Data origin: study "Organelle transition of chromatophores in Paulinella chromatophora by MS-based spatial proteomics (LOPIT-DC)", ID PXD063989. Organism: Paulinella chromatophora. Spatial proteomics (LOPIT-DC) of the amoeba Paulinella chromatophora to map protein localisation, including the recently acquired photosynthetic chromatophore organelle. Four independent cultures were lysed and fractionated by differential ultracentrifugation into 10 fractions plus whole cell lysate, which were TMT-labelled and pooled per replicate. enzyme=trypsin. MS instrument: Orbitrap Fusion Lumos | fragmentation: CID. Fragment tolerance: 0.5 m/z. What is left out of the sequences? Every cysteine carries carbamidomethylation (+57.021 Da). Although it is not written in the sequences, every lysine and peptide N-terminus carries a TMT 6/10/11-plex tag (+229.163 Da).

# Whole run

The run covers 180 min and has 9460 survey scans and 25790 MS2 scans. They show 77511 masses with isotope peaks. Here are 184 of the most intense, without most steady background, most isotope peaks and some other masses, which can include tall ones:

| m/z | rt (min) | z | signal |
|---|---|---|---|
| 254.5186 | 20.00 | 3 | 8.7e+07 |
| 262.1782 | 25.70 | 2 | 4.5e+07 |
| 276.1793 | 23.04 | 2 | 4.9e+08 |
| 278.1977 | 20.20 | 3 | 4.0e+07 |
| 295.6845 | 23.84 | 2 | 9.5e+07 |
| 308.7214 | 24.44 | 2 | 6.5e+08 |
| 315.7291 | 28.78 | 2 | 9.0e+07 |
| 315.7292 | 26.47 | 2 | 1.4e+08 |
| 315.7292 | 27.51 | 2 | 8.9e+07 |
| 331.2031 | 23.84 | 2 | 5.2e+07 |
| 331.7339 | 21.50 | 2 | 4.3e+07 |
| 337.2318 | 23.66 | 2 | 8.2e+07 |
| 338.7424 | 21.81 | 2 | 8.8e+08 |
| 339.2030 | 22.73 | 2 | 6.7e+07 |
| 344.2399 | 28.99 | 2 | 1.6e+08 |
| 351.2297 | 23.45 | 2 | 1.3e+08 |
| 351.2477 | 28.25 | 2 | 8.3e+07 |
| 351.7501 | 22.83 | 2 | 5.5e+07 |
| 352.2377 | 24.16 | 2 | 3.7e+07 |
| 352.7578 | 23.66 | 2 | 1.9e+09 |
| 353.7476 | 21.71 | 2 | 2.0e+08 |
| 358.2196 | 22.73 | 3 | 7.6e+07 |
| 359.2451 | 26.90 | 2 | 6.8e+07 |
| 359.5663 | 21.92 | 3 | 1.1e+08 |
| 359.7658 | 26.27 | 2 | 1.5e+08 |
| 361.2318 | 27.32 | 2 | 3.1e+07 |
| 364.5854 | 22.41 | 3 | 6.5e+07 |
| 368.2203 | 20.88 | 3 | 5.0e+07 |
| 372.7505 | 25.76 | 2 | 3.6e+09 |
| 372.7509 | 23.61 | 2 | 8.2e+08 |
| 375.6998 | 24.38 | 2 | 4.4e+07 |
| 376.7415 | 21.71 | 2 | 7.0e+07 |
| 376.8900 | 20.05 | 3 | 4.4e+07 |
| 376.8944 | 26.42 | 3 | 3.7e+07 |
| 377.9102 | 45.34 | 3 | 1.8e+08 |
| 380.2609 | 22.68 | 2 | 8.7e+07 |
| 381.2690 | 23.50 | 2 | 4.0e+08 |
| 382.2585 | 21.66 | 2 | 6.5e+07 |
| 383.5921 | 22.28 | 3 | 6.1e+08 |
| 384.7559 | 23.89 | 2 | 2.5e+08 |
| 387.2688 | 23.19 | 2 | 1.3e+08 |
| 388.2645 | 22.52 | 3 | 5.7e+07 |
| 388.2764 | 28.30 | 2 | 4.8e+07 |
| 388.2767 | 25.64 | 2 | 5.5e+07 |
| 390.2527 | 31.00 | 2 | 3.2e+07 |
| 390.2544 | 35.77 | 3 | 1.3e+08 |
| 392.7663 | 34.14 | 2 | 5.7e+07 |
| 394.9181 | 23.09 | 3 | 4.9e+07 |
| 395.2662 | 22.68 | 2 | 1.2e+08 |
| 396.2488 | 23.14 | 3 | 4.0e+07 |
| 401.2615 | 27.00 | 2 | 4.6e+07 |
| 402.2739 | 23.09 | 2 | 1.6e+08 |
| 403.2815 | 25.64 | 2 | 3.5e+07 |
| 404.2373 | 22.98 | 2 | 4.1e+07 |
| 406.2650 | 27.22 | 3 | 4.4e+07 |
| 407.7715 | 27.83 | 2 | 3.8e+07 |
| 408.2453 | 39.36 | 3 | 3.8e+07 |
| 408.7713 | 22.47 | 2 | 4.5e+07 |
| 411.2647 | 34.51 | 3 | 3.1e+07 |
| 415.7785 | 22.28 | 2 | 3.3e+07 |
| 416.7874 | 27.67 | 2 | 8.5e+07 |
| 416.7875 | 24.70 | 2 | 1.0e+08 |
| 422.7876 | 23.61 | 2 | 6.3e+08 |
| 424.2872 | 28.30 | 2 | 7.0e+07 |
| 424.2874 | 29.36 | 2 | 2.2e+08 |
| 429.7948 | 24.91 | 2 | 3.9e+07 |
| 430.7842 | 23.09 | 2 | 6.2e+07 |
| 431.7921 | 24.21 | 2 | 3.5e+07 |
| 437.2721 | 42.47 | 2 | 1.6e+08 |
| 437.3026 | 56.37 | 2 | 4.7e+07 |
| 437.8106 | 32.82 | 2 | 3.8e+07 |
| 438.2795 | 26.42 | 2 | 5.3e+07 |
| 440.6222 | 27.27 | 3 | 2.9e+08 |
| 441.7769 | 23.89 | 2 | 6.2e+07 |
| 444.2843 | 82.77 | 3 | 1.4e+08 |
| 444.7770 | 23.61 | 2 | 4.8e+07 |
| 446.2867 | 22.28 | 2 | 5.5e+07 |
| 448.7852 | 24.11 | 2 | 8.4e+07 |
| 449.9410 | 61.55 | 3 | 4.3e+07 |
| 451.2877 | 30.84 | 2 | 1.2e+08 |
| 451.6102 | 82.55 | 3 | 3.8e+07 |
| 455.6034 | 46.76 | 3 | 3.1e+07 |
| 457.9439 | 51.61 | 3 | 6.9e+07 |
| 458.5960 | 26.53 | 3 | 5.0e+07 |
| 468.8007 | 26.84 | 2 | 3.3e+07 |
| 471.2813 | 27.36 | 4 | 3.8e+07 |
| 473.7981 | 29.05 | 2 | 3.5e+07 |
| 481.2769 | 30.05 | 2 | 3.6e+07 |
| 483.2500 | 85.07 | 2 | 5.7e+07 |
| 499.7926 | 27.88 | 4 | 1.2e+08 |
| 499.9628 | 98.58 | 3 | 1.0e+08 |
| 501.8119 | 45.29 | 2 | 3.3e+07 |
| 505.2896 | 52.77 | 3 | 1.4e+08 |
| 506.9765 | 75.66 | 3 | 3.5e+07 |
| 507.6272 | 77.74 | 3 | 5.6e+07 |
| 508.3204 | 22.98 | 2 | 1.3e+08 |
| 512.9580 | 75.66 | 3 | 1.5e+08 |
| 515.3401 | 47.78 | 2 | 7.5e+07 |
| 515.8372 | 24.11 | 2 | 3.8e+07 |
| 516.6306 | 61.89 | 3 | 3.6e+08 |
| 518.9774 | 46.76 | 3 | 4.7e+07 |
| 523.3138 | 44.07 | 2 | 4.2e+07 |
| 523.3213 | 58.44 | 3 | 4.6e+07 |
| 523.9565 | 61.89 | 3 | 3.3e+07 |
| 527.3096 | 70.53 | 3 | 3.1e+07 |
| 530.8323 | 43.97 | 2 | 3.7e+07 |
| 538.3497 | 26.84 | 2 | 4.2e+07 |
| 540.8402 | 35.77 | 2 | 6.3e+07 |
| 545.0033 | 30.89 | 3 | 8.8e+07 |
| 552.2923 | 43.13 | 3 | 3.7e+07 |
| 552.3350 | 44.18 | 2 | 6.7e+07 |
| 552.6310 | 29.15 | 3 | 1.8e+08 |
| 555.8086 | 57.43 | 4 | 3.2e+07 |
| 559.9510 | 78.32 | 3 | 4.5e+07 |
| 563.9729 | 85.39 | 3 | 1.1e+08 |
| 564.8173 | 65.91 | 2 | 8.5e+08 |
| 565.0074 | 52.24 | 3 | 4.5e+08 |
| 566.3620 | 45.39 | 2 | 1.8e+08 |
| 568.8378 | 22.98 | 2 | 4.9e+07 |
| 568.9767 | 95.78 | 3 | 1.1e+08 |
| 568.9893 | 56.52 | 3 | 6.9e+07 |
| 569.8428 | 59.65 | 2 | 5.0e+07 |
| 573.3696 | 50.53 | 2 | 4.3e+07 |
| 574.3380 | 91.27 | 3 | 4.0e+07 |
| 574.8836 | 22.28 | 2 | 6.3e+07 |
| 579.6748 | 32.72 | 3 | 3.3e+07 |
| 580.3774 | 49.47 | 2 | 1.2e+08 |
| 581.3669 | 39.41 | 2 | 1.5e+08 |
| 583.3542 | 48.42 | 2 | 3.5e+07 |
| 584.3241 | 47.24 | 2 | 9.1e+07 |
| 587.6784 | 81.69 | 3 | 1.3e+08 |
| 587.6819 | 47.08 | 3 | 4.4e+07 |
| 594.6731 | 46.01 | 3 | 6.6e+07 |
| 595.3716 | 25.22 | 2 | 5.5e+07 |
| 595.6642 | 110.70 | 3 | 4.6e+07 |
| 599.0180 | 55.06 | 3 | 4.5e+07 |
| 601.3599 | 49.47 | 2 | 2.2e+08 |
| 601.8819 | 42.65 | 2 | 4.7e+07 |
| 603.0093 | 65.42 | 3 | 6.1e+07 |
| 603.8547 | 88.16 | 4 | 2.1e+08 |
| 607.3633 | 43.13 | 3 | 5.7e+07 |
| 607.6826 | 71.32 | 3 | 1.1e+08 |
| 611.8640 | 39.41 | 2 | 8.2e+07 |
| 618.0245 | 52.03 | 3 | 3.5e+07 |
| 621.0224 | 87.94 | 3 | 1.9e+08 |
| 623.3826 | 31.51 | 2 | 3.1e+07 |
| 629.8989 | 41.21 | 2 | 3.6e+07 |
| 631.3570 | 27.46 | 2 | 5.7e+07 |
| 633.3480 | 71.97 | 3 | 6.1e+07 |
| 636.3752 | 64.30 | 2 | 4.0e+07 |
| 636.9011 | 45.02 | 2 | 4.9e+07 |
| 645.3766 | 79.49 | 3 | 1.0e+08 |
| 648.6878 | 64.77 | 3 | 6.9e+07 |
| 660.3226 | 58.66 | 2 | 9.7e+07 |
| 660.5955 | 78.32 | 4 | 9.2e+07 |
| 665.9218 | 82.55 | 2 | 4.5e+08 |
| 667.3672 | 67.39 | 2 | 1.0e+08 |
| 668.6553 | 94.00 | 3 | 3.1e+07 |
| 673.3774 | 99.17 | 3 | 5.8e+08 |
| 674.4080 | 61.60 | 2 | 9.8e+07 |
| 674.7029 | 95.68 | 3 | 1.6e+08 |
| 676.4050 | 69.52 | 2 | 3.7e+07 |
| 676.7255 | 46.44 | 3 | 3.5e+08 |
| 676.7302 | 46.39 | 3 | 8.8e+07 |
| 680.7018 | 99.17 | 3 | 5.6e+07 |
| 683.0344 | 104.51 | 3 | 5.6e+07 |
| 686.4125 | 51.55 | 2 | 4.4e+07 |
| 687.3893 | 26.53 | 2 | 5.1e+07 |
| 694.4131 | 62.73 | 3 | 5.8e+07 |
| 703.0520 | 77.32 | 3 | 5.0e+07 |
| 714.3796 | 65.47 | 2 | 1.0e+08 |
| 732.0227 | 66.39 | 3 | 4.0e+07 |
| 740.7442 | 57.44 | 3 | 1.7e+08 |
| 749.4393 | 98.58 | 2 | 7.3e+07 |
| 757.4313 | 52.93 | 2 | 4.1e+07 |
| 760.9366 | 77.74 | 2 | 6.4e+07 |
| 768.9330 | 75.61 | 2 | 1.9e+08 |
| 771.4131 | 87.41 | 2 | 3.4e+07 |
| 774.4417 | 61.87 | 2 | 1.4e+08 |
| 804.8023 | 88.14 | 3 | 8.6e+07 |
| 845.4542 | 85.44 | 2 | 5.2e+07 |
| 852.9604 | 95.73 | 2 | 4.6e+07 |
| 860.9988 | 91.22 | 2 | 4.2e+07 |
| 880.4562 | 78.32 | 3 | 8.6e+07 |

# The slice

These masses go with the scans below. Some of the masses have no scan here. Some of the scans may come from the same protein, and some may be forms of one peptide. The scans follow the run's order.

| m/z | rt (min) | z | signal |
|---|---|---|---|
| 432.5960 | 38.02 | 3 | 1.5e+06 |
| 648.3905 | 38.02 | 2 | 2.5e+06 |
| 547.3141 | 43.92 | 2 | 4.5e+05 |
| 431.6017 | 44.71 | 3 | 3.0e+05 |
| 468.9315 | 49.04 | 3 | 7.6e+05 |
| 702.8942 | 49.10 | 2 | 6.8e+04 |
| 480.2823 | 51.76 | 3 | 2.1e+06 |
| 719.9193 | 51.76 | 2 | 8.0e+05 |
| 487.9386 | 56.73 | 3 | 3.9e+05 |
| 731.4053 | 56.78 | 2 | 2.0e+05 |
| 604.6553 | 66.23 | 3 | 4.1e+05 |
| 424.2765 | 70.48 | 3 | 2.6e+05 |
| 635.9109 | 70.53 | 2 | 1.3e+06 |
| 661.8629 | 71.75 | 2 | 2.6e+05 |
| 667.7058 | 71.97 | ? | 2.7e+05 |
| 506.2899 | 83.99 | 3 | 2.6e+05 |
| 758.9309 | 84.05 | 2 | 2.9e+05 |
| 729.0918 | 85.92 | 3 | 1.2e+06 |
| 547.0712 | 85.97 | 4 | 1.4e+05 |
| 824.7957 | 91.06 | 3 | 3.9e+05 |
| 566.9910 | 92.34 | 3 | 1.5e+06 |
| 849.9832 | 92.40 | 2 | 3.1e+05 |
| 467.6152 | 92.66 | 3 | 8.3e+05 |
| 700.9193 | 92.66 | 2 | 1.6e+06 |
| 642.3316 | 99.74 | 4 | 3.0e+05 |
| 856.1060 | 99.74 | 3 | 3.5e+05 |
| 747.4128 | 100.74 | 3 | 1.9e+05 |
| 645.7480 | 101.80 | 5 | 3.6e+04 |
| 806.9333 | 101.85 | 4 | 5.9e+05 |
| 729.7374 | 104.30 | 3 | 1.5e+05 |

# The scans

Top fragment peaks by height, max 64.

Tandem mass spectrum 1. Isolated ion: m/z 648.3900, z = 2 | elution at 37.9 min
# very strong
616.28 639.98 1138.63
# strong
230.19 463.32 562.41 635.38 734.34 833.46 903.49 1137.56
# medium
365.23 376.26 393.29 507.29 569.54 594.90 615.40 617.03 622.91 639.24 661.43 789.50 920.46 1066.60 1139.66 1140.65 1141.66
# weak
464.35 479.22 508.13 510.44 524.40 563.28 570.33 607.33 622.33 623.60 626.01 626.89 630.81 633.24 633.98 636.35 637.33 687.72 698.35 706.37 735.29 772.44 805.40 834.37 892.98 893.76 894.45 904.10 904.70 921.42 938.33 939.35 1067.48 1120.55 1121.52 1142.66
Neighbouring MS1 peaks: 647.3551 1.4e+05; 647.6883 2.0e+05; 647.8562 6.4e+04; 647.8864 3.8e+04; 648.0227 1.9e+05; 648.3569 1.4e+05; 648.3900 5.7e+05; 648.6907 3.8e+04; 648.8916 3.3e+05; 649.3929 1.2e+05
Ranking:
#1 YNQVVSK [0.95]
Peaks accounted for: 365.23: a1+, 376.26: y1+, 393.29: b1+, 463.32: y2+, 464.35: y2+ isotope, 479.22: a2+, 507.29: b2+, 508.13: b2+ isotope, 562.41: y3+, 563.28: y3+ isotope, 607.33: a3+, 635.38: b3+, 636.35: b3+ isotope, 639.24: precursor-H2O++, 661.43: y4+, 706.37: a4+, 734.34: b4+, 735.29: b4+ isotope, 772.44: y5-NH3+, 789.50: y5+, 833.46: b5+, 834.37: b5+ isotope, 903.49: y6+, 920.46: b6+, 921.42: b6+ isotope

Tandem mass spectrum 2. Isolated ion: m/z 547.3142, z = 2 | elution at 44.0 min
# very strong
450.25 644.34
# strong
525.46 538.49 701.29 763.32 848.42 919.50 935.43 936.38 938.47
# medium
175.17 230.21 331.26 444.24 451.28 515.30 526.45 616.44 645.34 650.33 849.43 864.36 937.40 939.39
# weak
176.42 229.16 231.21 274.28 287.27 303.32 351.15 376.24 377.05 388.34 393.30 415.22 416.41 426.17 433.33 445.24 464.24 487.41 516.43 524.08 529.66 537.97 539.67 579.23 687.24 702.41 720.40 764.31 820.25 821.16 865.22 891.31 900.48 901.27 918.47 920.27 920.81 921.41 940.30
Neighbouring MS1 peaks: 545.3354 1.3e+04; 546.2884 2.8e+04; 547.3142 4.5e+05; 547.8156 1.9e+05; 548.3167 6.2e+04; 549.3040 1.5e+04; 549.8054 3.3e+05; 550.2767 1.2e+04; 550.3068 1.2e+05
Ranking:
#1 TLAEGFAR [0.99]
Peaks accounted for: 175.17: y1+, 229.16: y2-NH3+, 303.32: a1+, 331.26: b1+, 376.24: y3-NH3+, 393.30: y3+, 416.41: a2+, 426.17: b2-H2O+, 444.24: b2+, 445.24: b2+ isotope, 450.25: y4+, 451.28: y4+ isotope, 487.41: a3+, 515.30: b3+, 516.43: b3+ isotope, 538.49: precursor-H2O++, 579.23: y5+, 644.34: b4+, 645.34: b4+ isotope, 650.33: y6+, 701.29: b5+, 702.41: b5+ isotope, 763.32: y7+, 764.31: y7+ isotope, 848.42: b6+, 849.43: b6+ isotope, 919.50: b7+

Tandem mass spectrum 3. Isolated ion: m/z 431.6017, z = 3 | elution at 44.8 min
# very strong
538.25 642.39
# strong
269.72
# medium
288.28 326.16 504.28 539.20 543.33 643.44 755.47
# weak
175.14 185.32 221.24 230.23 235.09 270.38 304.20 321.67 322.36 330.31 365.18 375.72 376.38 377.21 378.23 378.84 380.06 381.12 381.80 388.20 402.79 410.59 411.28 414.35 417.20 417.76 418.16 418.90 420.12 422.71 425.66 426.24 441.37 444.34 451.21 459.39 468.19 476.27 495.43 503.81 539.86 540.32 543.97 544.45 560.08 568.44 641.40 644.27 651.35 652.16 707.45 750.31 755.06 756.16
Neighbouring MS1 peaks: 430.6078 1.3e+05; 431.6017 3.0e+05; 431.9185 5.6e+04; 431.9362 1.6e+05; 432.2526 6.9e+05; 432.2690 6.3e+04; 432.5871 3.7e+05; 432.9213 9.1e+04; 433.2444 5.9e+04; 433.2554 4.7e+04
Ranking:
#1 TIVVLPHER [0.99]
Peaks accounted for: 175.14: y1+, 221.24: y3++, 269.72: y4++, 304.20: y2+, 321.67: b4++ or y8+++, 326.16: y5++, 378.23: b5++, 444.34: b2+, 538.25: y4+, 539.20: y4+ isotope, 543.33: b3+, 642.39: b4+, 643.44: b4+ isotope, 651.35: y5+, 652.16: y5+ isotope, 755.47: b5+

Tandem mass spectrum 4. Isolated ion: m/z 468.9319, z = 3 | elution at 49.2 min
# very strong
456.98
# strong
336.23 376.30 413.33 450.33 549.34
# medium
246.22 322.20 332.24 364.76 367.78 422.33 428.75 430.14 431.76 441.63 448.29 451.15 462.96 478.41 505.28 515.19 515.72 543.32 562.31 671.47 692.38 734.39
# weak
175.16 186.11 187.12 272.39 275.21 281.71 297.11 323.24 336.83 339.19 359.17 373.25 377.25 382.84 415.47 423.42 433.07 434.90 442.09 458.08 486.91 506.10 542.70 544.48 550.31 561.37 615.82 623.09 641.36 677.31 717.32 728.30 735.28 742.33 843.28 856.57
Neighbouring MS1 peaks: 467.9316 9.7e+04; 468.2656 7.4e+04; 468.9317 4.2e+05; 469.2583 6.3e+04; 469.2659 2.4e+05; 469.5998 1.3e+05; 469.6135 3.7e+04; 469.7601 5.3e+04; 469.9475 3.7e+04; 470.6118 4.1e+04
Ranking:
#1 TYFTTGEK [0.95]
Peaks accounted for: 281.71: y3++, 332.24: y4++, 376.30: y1+, 377.25: y1+ isotope, 382.84: y5++, 413.33: b5-H2O++, 422.33: b5++, 462.96: precursor-H2O+++, 505.28: y2+, 506.10: y2+ isotope, 515.72: b7++, 562.31: y3+, 641.36: b3+, 742.33: b4+, 843.28: b5+

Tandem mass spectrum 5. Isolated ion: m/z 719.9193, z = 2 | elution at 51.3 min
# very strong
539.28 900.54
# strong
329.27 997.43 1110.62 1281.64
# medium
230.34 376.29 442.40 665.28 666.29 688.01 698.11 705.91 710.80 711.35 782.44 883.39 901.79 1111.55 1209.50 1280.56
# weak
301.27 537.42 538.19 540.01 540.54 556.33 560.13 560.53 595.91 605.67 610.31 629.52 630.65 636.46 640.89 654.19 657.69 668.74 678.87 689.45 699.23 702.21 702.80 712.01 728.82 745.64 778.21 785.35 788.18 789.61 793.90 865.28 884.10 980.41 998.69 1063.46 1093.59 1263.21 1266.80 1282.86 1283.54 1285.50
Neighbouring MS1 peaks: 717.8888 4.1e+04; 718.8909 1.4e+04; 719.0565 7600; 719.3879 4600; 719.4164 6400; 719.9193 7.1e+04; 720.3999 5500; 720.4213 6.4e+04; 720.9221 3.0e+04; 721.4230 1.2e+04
Ranking:
#1 VINTQDYK [0.99]
Peaks accounted for: 301.27: a1+, 329.27: b1+, 376.29: y1+, 442.40: b2+ or y5++, 539.28: y2+, 556.33: b3+, 629.52: a4+, 636.46: y3-H2O+, 654.19: y3+, 710.80: precursor-H2O++, 782.44: y4+, 785.35: b5+, 883.39: y5+, 900.54: b6+, 980.41: y6-NH3+, 997.43: y6+, 1063.46: b7+, 1093.59: y7-NH3+, 1110.62: y7+, 1111.55: y7+ isotope

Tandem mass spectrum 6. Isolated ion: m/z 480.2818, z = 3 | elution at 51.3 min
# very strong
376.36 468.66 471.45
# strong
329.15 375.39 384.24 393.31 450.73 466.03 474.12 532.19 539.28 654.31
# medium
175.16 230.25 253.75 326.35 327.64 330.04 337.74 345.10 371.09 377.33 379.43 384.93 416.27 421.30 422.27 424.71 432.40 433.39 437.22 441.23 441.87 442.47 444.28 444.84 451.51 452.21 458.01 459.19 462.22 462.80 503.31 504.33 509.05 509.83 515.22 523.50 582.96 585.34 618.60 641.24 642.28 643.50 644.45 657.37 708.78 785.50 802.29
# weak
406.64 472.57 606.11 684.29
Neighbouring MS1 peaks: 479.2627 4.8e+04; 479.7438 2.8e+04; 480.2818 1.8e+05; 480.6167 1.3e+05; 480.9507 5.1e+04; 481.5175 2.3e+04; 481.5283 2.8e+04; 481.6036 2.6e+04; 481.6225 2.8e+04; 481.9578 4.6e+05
Same neutral mass as scan 5, in a different charge state and at about the same time. Recurring here: scan 5's b5+, y1+, y2+ and y3+.
Ranking:
#1 VINTQDYK [0.99]
Peaks accounted for: 329.15: b1+ or b4++, 376.36: y1+, 377.33: y1+ isotope, 384.24: b5-H2O++, 393.31: b5++, 450.73: b6++, 532.19: b7++, 539.28: y2+, 654.31: y3+, 657.37: b4+, 785.50: b5+

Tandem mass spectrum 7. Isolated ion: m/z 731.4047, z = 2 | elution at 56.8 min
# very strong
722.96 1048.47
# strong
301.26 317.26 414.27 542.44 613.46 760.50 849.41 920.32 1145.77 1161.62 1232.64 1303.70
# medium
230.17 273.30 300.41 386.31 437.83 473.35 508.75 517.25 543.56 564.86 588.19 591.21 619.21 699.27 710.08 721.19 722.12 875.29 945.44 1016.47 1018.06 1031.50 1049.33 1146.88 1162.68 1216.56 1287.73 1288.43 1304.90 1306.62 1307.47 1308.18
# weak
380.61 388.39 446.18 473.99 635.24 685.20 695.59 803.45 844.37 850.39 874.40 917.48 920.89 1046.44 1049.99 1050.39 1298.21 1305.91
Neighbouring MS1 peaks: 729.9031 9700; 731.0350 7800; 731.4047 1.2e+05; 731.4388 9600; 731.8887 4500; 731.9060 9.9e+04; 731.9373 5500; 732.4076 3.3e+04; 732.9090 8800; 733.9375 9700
Ranking:
#1 AIQAFNAAEAAR [0.99]
Peaks accounted for: 273.30: a1+, 301.26: b1+, 317.26: y3+, 386.31: a2+, 414.27: b2+, 446.18: y4+, 517.25: y5+, 542.44: b3+, 543.56: b3+ isotope, 588.19: y6+, 613.46: b4+, 685.20: y7-NH3+, 760.50: b5+, 849.41: y8+, 850.39: y8+ isotope, 874.40: b6+, 917.48: a7+, 920.32: y9+, 945.44: b7+, 1016.47: b8+, 1031.50: y10-NH3+, 1048.47: y10+, 1049.33: y10+ isotope, 1145.77: b9+, 1146.88: b9+ isotope, 1161.62: y11+, 1162.68: y11+ isotope, 1216.56: b10+, 1287.73: b11+

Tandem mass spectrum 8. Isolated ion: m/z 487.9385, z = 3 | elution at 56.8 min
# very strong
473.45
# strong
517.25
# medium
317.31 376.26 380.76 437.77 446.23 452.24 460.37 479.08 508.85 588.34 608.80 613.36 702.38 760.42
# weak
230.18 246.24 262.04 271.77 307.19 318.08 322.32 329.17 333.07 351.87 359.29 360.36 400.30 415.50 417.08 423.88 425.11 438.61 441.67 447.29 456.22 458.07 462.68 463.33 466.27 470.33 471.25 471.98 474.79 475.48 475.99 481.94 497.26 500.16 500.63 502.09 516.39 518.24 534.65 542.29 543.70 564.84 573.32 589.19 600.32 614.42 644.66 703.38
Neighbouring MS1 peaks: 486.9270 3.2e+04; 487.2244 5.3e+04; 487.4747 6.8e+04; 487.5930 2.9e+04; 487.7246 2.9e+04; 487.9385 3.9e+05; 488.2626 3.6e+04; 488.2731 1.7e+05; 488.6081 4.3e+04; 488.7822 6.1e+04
Same neutral mass as scan 7, at another charge and at about the same time. Recurring here: that scan's b3+, b4+, b5+, y3+, y4+, y5+ and y6+.
Ranking:
#1 AIQAFNAAEAAR [0.99]
Peaks accounted for: 246.24: y2+, 307.19: b4++, 317.31: y3+, 351.87: y7++, 380.76: b5++, 437.77: b6++, 446.23: y4+, 447.29: y4+ isotope, 473.45: b7++, 508.85: b8++, 517.25: y5+, 518.24: y5+ isotope, 542.29: b3+, 588.34: y6+, 589.19: y6+ isotope, 608.80: b10++, 613.36: b4+, 614.42: b4+ isotope, 702.38: y7+, 703.38: y7+ isotope, 760.42: b5+

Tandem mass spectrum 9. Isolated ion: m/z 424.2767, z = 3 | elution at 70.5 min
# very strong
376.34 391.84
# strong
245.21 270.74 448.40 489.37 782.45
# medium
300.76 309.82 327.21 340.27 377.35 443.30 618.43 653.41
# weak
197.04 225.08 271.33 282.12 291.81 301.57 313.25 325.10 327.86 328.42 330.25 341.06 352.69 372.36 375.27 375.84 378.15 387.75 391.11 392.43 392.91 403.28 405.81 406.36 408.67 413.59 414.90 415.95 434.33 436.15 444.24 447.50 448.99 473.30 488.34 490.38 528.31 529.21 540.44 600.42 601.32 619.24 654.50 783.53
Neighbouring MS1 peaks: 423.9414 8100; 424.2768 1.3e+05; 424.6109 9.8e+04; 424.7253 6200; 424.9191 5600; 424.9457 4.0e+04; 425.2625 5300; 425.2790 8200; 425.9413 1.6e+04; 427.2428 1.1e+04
Ranking:
#1 NVPLEIK [0.98]
Peaks accounted for: 245.21: y2++, 270.74: b3++, 309.82: y3++, 327.21: b4++, 376.34: y1+, 377.35: y1+ isotope, 391.84: b5++, 414.90: y5++, 443.30: b2+, 444.24: b2+ isotope, 448.40: b6++, 489.37: y2+, 490.38: y2+ isotope, 600.42: y3-H2O+, 601.32: y3-H2O+ isotope, 618.43: y3+, 619.24: y3+ isotope, 653.41: b4+, 654.50: b4+ isotope, 782.45: b5+, 783.53: b5+ isotope

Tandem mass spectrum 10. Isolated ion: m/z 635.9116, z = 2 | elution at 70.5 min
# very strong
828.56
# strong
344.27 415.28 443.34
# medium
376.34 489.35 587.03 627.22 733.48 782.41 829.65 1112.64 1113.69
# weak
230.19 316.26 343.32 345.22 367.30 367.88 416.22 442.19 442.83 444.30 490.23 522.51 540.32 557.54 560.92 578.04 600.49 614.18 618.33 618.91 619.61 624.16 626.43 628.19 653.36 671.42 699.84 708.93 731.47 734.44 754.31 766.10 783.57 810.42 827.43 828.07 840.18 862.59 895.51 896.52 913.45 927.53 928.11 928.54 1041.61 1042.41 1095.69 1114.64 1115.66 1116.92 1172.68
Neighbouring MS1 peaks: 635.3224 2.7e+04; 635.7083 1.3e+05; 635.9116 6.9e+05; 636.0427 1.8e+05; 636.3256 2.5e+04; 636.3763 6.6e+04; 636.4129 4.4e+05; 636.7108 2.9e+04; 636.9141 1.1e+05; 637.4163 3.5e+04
Same neutral mass as scan 9, in a different charge state and at about the same time. The peaks in common include that scan's b2+, b4+, b5+, y1+, y2+ and y3+.
Ranking:
#1 NVPLEIK [0.99]
Peaks accounted for: 316.26: a1+, 344.27: b1+, 376.34: y1+, 415.28: a2+, 443.34: b2+, 444.30: b2+ isotope, 489.35: y2+, 490.23: y2+ isotope, 618.33: y3+, 627.22: precursor-H2O++, 653.36: b4+, 731.47: y4+, 782.41: b5+, 783.57: b5+ isotope, 810.42: y5-H2O+, 828.56: y5+, 829.65: y5+ isotope, 895.51: b6+, 896.52: b6+ isotope, 927.53: y6+

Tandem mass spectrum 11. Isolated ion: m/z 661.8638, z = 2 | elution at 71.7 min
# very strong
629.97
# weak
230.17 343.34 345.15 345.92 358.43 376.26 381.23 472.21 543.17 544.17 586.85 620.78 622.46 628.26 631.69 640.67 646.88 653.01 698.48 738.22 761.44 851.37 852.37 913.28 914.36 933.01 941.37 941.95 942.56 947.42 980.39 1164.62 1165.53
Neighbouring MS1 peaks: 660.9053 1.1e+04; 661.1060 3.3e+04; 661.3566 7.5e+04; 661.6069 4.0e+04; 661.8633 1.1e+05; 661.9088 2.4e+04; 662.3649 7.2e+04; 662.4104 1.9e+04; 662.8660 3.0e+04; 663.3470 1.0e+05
Ranking:
#1 LELLSEM[Oxidation]SR [0.85]
Peaks accounted for: 472.21: b2+, 653.01: precursor-H2O++, 914.36: b6+

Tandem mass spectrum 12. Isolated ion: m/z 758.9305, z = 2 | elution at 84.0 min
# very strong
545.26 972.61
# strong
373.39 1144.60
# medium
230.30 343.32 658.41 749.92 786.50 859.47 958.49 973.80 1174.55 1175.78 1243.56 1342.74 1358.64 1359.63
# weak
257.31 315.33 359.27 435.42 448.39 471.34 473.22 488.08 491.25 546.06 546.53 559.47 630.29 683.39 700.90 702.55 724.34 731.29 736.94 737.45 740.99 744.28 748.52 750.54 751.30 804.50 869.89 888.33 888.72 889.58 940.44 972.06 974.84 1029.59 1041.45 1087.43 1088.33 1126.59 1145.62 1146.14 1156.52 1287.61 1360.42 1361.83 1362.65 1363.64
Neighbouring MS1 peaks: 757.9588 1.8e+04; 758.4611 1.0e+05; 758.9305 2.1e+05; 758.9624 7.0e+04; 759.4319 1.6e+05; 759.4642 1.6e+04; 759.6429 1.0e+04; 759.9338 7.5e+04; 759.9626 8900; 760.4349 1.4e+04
Ranking:
#1 LSDLQTAADVVR [0.99]
Peaks accounted for: 257.31: y2-NH3+, 315.33: a1+, 343.32: b1+, 373.39: y3+, 471.34: y4-NH3+, 545.26: b3+, 559.47: y5+, 630.29: y6+, 658.41: b4+, 731.29: y7+, 749.92: precursor-H2O++, 786.50: b5+, 859.47: y8+, 940.44: b7-H2O+, 958.49: b7+, 972.61: y9+, 973.80: y9+ isotope, 1029.59: b8+, 1087.43: y10+, 1088.33: y10+ isotope, 1126.59: b9-H2O+, 1144.60: b9+, 1145.62: b9+ isotope, 1156.52: y11-H2O+, 1174.55: y11+, 1243.56: b10+, 1342.74: b11+

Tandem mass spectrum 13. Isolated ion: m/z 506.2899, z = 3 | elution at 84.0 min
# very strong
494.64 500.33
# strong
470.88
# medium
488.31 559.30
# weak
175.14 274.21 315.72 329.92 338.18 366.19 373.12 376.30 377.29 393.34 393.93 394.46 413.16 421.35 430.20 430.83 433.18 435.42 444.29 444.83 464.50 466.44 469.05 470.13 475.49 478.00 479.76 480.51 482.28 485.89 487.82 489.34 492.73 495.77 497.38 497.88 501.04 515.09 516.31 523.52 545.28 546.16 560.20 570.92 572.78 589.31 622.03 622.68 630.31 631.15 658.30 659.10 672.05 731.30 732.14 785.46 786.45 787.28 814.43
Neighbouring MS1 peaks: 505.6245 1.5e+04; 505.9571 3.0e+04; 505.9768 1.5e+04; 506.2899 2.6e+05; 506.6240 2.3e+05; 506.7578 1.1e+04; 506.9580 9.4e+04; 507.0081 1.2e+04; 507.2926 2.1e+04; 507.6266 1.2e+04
The same neutral mass as scan 12, at another charge and at about the same time. Shared peaks include that scan's b3+, b4+, b5+, y5+, y6+ and y7+.
Ranking:
#1 LSDLQTAADVVR [0.99]
Peaks accounted for: 274.21: y2+, 366.19: y7++, 435.42: b6-H2O++, 444.29: b6++, 470.88: b7-H2O++, 479.76: b7++, 488.31: y4+, 489.34: y4+ isotope, 500.33: precursor-H2O+++, 545.28: b3+, 546.16: b3+ isotope, 559.30: y5+, 560.20: y5+ isotope, 572.78: b9++, 630.31: y6+, 631.15: y6+ isotope, 658.30: b4+, 659.10: b4+ isotope, 731.30: y7+, 732.14: y7+ isotope, 786.45: b5+, 787.28: b5+ isotope

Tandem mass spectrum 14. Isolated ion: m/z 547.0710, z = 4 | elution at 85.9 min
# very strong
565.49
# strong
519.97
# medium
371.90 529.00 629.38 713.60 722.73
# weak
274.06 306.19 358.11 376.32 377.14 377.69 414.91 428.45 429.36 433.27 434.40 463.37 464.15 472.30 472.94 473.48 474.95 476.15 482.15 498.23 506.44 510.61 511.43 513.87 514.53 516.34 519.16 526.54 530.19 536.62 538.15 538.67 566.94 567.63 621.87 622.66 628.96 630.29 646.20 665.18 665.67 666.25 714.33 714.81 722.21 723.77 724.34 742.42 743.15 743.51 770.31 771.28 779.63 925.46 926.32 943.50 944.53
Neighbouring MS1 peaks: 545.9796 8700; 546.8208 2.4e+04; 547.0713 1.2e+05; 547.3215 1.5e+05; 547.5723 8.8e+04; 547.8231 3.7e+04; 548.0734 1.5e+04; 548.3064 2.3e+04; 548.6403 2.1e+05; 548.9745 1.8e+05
Ranking:
#1 QASIINSLPELEREK [0.99]
Peaks accounted for: 463.37: b7-H2O++, 472.30: b7++, 516.34: b3+, 519.97: y11+++ or b8-H2O++, 529.00: b8++, 565.49: y7++, 621.87: y8++, 629.38: b4+, 630.29: b4+ isotope, 665.67: y9++, 713.60: y10-H2O++, 722.73: y10++, 742.42: b5+, 925.46: b7-H2O+, 926.32: b7-H2O+ isotope, 943.50: b7+, 944.53: b7+ isotope

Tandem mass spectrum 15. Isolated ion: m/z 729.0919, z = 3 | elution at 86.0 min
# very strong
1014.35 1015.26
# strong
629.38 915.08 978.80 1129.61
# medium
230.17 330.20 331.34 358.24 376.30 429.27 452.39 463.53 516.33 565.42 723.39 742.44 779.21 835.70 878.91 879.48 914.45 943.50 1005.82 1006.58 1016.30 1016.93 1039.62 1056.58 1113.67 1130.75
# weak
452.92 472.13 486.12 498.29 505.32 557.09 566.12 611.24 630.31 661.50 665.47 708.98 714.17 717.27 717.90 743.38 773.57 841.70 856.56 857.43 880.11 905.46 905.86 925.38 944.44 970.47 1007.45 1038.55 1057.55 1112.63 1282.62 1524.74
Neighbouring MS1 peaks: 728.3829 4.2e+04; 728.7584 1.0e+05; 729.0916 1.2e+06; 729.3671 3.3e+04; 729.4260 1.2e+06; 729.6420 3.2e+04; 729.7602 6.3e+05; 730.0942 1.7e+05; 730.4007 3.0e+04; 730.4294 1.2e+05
The same neutral mass as scan 14, in a different charge state and at about the same time. Shared peaks include scan 14's b3+, b4+, b5+, b7+, b7++, y7++ and y9++.
Ranking:
#1 QASIINSLPELEREK [0.99]
Peaks accounted for: 330.20: a1+, 331.34: y3++, 358.24: b1+, 376.30: y1+, 429.27: b2+, 452.39: y5++, 463.53: b7-H2O++, 472.13: b7++, 498.29: b3-H2O+, 505.32: y2+, 516.33: b3+, 565.42: y7++, 629.38: b4+, 630.31: b4+ isotope, 661.50: y3+, 665.47: y9++, 723.39: precursor-H2O+++, 742.44: b5+, 743.38: b5+ isotope, 779.21: y11++, 835.70: y12++, 856.56: b6+, 879.48: y13++, 905.46: b14++, 914.45: y14++, 943.50: b7+, 944.44: b7+ isotope, 1038.55: b8-H2O+, 1039.62: b8-NH3+, 1056.58: b8+, 1057.55: b8+ isotope, 1112.63: y7-NH3+, 1129.61: y7+, 1130.75: y7+ isotope, 1282.62: b10+, 1524.74: b12+

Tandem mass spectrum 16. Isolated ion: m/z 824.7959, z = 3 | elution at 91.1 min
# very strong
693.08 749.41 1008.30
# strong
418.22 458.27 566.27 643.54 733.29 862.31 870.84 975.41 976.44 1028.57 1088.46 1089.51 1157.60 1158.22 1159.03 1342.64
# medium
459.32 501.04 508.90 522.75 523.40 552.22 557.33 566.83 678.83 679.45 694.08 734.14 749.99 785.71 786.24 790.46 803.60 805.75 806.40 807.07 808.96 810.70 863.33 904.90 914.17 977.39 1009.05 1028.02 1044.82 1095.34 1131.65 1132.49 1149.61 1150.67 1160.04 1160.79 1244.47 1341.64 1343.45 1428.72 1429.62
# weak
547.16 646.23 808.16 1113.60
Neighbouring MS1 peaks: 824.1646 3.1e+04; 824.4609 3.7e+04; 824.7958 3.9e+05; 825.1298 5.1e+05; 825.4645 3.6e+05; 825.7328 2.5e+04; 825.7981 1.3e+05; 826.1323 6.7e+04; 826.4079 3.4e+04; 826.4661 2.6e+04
Ranking:
#1 IDKQTSPGVLLESVEGGER [0.99]
Peaks accounted for: 418.22: y4+, 458.27: b2+, 459.32: b2+ isotope, 522.75: b5++, 547.16: y5+, 566.27: b6++, 643.54: b8++, 646.23: y6+, 693.08: b9++, 733.29: y7+, 734.14: y7+ isotope, 749.41: b10++, 806.40: b11++, 862.31: y8+, 863.33: y8+ isotope, 870.84: b12++, 914.17: b13++, 975.41: y9+, 976.44: y9+ isotope, 1008.30: y17++, 1028.57: b15++, 1088.46: y10+, 1089.51: y10+ isotope, 1113.60: b6-H2O+, 1131.65: b6+, 1132.49: b6+ isotope, 1149.61: b18++, 1244.47: y12+, 1341.64: y13+, 1428.72: y14+, 1429.62: y14+ isotope

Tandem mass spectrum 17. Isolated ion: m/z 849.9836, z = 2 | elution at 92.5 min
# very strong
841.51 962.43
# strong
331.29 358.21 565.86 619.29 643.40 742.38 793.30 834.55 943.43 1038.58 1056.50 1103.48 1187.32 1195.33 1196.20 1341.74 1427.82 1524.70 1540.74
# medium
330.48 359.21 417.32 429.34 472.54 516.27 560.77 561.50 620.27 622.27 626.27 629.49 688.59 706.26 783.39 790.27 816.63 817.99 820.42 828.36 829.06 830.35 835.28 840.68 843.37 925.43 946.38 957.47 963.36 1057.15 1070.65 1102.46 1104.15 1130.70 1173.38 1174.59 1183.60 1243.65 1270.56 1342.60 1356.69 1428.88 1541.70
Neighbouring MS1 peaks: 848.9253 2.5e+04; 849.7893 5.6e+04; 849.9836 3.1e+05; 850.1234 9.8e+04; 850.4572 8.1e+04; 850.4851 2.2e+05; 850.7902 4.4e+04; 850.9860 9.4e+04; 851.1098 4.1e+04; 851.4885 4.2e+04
Compared with scan 15, this peptide measures about 486.30 Da lighter. Shared peaks include that scan's b1+, b2+, b3+, b4+, b5+, b7+, b8+ and b12+. Shifted by that mass: that scan's y7+ to 643.40 (y5+ here).
Ranking:
#1 QASIINSLPELER [0.99]
Peaks accounted for: 358.21: b1+, 417.32: y3+, 429.34: b2+, 516.27: b3+, 626.27: y5-NH3+, 629.49: b4+, 643.40: y5+, 742.38: b5+, 843.37: y7+, 925.43: b7-H2O+, 943.43: b7+, 957.47: y8+, 1038.58: b8-H2O+, 1056.50: b8+, 1070.65: y9+, 1183.60: y10+, 1270.56: y11+, 1341.74: y12+, 1342.60: y12+ isotope, 1524.70: b12+

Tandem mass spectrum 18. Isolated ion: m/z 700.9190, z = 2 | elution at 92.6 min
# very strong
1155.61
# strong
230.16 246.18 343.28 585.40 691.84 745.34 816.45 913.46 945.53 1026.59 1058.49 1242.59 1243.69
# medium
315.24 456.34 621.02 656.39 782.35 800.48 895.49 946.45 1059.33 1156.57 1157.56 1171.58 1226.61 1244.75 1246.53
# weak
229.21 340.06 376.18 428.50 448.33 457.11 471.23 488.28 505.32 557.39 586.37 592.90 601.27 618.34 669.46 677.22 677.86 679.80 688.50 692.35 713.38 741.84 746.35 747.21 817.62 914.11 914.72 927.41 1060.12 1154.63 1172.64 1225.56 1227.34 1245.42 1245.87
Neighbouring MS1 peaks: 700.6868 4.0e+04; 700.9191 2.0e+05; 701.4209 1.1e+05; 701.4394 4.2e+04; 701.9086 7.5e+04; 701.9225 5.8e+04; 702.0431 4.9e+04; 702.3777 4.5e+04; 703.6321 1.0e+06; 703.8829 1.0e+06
Ranking:
#1 LLEAGSLIEAR [0.99]
Peaks accounted for: 229.21: y2-NH3+, 246.18: y2+, 315.24: a1+, 343.28: b1+, 456.34: b2+, 471.23: y4-NH3+, 488.28: y4+, 557.39: a3+, 585.40: b3+, 586.37: b3+ isotope, 601.27: y5+, 656.39: b4+, 688.50: y6+, 691.84: precursor-H2O++, 713.38: b5+, 745.34: y7+, 746.35: y7+ isotope, 782.35: b6-H2O+, 800.48: b6+, 816.45: y8+, 817.62: y8+ isotope, 895.49: b7-H2O+, 913.46: b7+, 927.41: y9-H2O+, 945.53: y9+, 946.45: y9+ isotope, 1026.59: b8+, 1058.49: y10+, 1059.33: y10+ isotope, 1155.61: b9+, 1156.57: b9+ isotope, 1226.61: b10+

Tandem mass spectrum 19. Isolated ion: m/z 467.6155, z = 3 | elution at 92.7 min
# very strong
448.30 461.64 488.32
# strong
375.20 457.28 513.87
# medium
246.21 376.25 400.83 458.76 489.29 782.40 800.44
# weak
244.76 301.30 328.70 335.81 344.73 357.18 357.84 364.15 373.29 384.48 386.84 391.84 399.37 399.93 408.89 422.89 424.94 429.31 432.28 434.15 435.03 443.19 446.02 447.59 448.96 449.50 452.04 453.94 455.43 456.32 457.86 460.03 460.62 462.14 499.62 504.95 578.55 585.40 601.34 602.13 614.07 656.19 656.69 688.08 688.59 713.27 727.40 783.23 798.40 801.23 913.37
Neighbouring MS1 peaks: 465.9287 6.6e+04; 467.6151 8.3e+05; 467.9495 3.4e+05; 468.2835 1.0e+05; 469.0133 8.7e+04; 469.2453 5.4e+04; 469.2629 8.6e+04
The same neutral mass as scan 18, in a different charge state and at about the same time. The peaks in common include scan 18's b3+, b6+, y2+, y4+ and y5+.
Ranking:
#1 LLEAGSLIEAR [0.99]
Peaks accounted for: 246.21: y2+, 301.30: y5++, 344.73: y6++, 373.29: y7++, 375.20: y3+, 376.25: y3+ isotope, 400.83: b6++, 408.89: y8++, 448.30: b7-H2O++, 457.28: b7++, 461.64: precursor-H2O+++, 488.32: y4+, 489.29: y4+ isotope, 504.95: b8-H2O++, 513.87: b8++, 585.40: b3+, 601.34: y5+, 782.40: b6-H2O+, 783.23: b6-H2O+ isotope, 800.44: b6+

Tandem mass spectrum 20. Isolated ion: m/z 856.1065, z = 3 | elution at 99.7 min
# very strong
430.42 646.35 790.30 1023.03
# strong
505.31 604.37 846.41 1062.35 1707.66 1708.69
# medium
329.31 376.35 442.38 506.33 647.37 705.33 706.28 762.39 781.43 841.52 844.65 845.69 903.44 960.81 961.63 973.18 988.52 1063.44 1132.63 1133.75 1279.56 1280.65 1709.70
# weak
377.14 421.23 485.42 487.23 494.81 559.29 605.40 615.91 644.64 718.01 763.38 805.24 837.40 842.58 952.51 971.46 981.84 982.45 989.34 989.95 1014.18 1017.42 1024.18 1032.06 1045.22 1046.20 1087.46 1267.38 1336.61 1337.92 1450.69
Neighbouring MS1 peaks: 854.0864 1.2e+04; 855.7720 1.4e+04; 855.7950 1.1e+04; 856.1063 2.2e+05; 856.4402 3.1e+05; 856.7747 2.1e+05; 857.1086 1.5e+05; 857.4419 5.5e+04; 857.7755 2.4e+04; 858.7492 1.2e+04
Ranking:
#1 VLGFPCNDFGNQEPGTVEK [0.99]
Peaks accounted for: 329.31: b1+, 376.35: y1+, 430.42: y6++, 442.38: b2+, 487.23: y2-H2O+, 494.81: y7++, 505.31: y2+, 506.33: y2+ isotope, 559.29: y8++, 604.37: y3+, 605.40: y3+ isotope, 615.91: y9++, 644.64: y10++, 646.35: b4+, 647.37: b4+ isotope, 705.33: y4+, 718.01: y11++, 762.39: y5+, 763.38: y5+ isotope, 790.30: b12++, 841.52: y6-H2O+, 842.58: y6-H2O+ isotope, 903.44: b6+, 960.81: y15++, 971.46: y7-NH3+, 973.18: b16-H2O++, 982.45: b16++, 988.52: y7+, 989.34: y7+ isotope, 1017.42: b7+, 1132.63: b8+, 1133.75: b8+ isotope, 1279.56: b9+, 1336.61: b10+, 1450.69: b11+, 1707.66: b13+, 1708.69: b13+ isotope

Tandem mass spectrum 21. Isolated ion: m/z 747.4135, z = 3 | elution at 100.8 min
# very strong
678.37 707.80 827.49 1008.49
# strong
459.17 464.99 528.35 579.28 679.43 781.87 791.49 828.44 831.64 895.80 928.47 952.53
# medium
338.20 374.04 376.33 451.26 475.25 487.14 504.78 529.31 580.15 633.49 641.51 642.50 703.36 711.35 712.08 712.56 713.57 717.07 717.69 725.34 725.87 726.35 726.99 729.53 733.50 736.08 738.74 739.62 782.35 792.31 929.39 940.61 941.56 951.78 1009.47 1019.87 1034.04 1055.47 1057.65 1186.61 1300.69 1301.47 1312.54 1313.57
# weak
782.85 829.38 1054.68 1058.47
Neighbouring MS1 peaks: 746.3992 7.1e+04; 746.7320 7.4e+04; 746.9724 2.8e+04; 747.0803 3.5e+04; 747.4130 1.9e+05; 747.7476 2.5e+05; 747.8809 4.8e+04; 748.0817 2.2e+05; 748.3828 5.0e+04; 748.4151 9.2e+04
Ranking:
#1 AAGVLADLNEEHLVQLYR [0.99]
Peaks accounted for: 338.20: y2+, 451.26: y3+, 464.99: y7++, 528.35: b4+, 529.31: b4+ isotope, 579.28: y4+, 580.15: y4+ isotope, 641.51: b5+, 678.37: y5+, 679.43: y5+ isotope, 707.80: y11++, 712.56: b6+, 725.34: b12++, 781.87: b13++, 791.49: y6+, 827.49: b7+, 828.44: b7+ isotope, 831.64: b14++, 895.80: b15++, 928.47: y7+, 929.39: y7+ isotope, 940.61: b8+, 952.53: b16++, 1034.04: b17++, 1054.68: b9+, 1057.65: y8+, 1058.47: y8+ isotope, 1186.61: y9+, 1300.69: y10+

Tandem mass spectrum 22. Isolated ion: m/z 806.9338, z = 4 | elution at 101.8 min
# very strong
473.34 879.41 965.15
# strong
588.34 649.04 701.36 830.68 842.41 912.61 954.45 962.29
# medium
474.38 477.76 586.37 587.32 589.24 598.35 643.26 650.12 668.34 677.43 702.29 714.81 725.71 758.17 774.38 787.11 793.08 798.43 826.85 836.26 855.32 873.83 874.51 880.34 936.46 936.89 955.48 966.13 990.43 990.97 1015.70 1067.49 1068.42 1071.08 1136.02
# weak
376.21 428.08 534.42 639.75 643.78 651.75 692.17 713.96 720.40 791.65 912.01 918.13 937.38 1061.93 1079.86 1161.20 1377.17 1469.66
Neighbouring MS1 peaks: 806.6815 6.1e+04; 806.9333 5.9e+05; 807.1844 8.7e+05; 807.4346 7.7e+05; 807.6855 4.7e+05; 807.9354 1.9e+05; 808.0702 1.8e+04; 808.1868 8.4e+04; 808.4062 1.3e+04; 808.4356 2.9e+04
Ranking:
#1 AEDFYVLQTGDPKGPNEGFIDPK [0.99]
Peaks accounted for: 376.21: y1+, 428.08: b5++, 473.34: y2+, 474.38: y2+ isotope, 588.34: y3+, 589.24: y3+ isotope, 643.78: y14+++, 649.04: b9++, 677.43: y15+++ or b10++, 692.17: b4+, 701.36: y4+, 702.29: y4+ isotope, 774.38: b12-H2O++, 830.68: y11++, 855.32: b5+, 879.41: y12++, 936.46: y13++ or b6-H2O+, 954.45: b6+, 955.48: b6+ isotope, 962.29: b13++, 965.15: y14++, 990.97: b14++, 1015.70: y15++, 1067.49: b7+, 1068.42: b7+ isotope, 1079.86: y16++, 1136.02: y17++, 1377.17: b21++

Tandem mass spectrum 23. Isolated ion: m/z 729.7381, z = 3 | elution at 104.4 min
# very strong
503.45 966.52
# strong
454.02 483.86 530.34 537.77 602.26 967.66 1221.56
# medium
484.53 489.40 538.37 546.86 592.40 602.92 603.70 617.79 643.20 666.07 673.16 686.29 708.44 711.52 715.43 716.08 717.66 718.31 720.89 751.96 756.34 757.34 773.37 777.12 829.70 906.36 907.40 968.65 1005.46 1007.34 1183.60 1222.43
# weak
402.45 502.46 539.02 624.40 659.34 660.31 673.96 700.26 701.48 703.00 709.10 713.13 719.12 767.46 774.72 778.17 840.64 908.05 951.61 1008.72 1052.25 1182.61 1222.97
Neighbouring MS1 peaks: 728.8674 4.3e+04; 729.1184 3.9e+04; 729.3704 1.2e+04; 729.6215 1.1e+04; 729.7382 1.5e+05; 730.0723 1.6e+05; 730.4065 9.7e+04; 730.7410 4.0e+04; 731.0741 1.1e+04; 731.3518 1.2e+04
Ranking:
#1 SNAFQEVSEPIIIQNLR [0.99]
Peaks accounted for: 483.86: y8++, 530.34: y4+, 537.77: b8-H2O++, 546.86: b8++, 602.26: b9-H2O++, 643.20: y5+, 756.34: y6+, 773.37: b12++, 829.70: b13++, 906.36: b6+, 966.52: y8+, 967.66: y8+ isotope, 1005.46: b7+, 1182.61: y10+, 1221.56: b9+, 1222.43: b9+ isotope

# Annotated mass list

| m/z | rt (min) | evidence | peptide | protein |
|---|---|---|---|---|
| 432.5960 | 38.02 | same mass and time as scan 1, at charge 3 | YNQVVSK | Cyanobacterial aminoacyl-tRNA synthetase CAAD domain-containing protein (B1X515) |
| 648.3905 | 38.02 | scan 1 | YNQVVSK | Cyanobacterial aminoacyl-tRNA synthetase CAAD domain-containing protein (B1X515) |
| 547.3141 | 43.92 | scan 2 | TLAEGFAR | preA |
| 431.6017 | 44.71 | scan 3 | TIVVLPHER | trpE |
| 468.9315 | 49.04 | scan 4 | TYFTTGEK | Obg-like ATPase 1 (B1X5F9) |
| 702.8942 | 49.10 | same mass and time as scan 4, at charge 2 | TYFTTGEK | Obg-like ATPase 1 (B1X5F9) |
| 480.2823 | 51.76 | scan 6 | VINTQDYK | Proline-rich region (B1X4X2) |
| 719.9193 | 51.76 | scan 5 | VINTQDYK | Proline-rich region (B1X4X2) |
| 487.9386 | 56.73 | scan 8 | AIQAFNAAEAAR | gyrB |
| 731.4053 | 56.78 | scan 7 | AIQAFNAAEAAR | gyrB |
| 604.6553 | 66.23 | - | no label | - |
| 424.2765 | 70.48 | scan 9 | NVPLEIK | peptidylprolyl isomerase (B1X4J1) |
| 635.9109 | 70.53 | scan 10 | NVPLEIK | peptidylprolyl isomerase (B1X4J1) |
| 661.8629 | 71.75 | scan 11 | LELLSEM[Oxidation]SR | Obg-like ATPase 1 (B1X5F9) |
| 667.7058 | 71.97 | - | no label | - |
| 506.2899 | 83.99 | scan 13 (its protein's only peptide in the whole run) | LSDLQTAADVVR | leuC (rests on one peptide) |
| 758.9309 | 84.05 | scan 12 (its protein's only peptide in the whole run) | LSDLQTAADVVR | leuC (rests on one peptide) |
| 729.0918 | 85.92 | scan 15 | QASIINSLPELEREK | peptidylprolyl isomerase (B1X4J1) |
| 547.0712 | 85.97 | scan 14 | QASIINSLPELEREK | peptidylprolyl isomerase (B1X4J1) |
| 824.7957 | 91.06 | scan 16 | IDKQTSPGVLLESVEGGER | trpE |
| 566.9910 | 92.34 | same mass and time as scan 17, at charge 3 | QASIINSLPELER | peptidylprolyl isomerase (B1X4J1) |
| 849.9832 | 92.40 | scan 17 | QASIINSLPELER | peptidylprolyl isomerase (B1X4J1) |
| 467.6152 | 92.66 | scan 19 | LLEAGSLIEAR | Obg-like ATPase 1 (B1X5F9) |
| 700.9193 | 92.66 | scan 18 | LLEAGSLIEAR | Obg-like ATPase 1 (B1X5F9) |
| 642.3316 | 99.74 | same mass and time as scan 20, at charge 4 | VLGFPCNDFGNQEPGTVEK | Glutathione peroxidase (B1X4L9) |
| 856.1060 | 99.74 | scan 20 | VLGFPCNDFGNQEPGTVEK | Glutathione peroxidase (B1X4L9) |
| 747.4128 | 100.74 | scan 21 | AAGVLADLNEEHLVQLYR | preA |
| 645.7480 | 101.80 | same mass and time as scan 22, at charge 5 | AEDFYVLQTGDPKGPNEGFIDPK | peptidylprolyl isomerase (B1X4J1) |
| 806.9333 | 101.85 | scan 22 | AEDFYVLQTGDPKGPNEGFIDPK | peptidylprolyl isomerase (B1X4J1) |
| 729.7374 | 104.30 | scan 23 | SNAFQEVSEPIIIQNLR | Proline-rich region (B1X4X2) |

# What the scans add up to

- Scans 2 and 21: 2 peptides of Polyprenyl synthetase; solanesyl diphosphate synthase (Sds) (preA, B1X594, Paulinella chromatophora). These scans cover residues 185-202 and 286-293 of its 323 residues.
- Scans 3 and 16: 2 peptides of Anthranilate synthase component 1 (trpE, B1X521, Paulinella chromatophora). These scans cover residues 53-71 and 467-475 of its 518 residues.
- Scans 4, 11, 18 and 19: 3 peptides of Obg-like ATPase 1 (PCC_0763, B1X5F9, Paulinella chromatophora). These scans cover residues 51-59, 281-288 and 327-337 of its 363 residues.
- Scans 5, 6 and 23: 2 peptides of Proline-rich region (PCC_0560, B1X4X2, Paulinella chromatophora). These scans cover residues 57-73 and 85-92 of its 368 residues.
- Scans 9, 10, 14, 15, 17 and 22: 4 peptides of peptidylprolyl isomerase (PCC_0420, B1X4J1, Paulinella chromatophora). These scans cover residues 128-142, 253-275 and 281-287 of its 395 residues.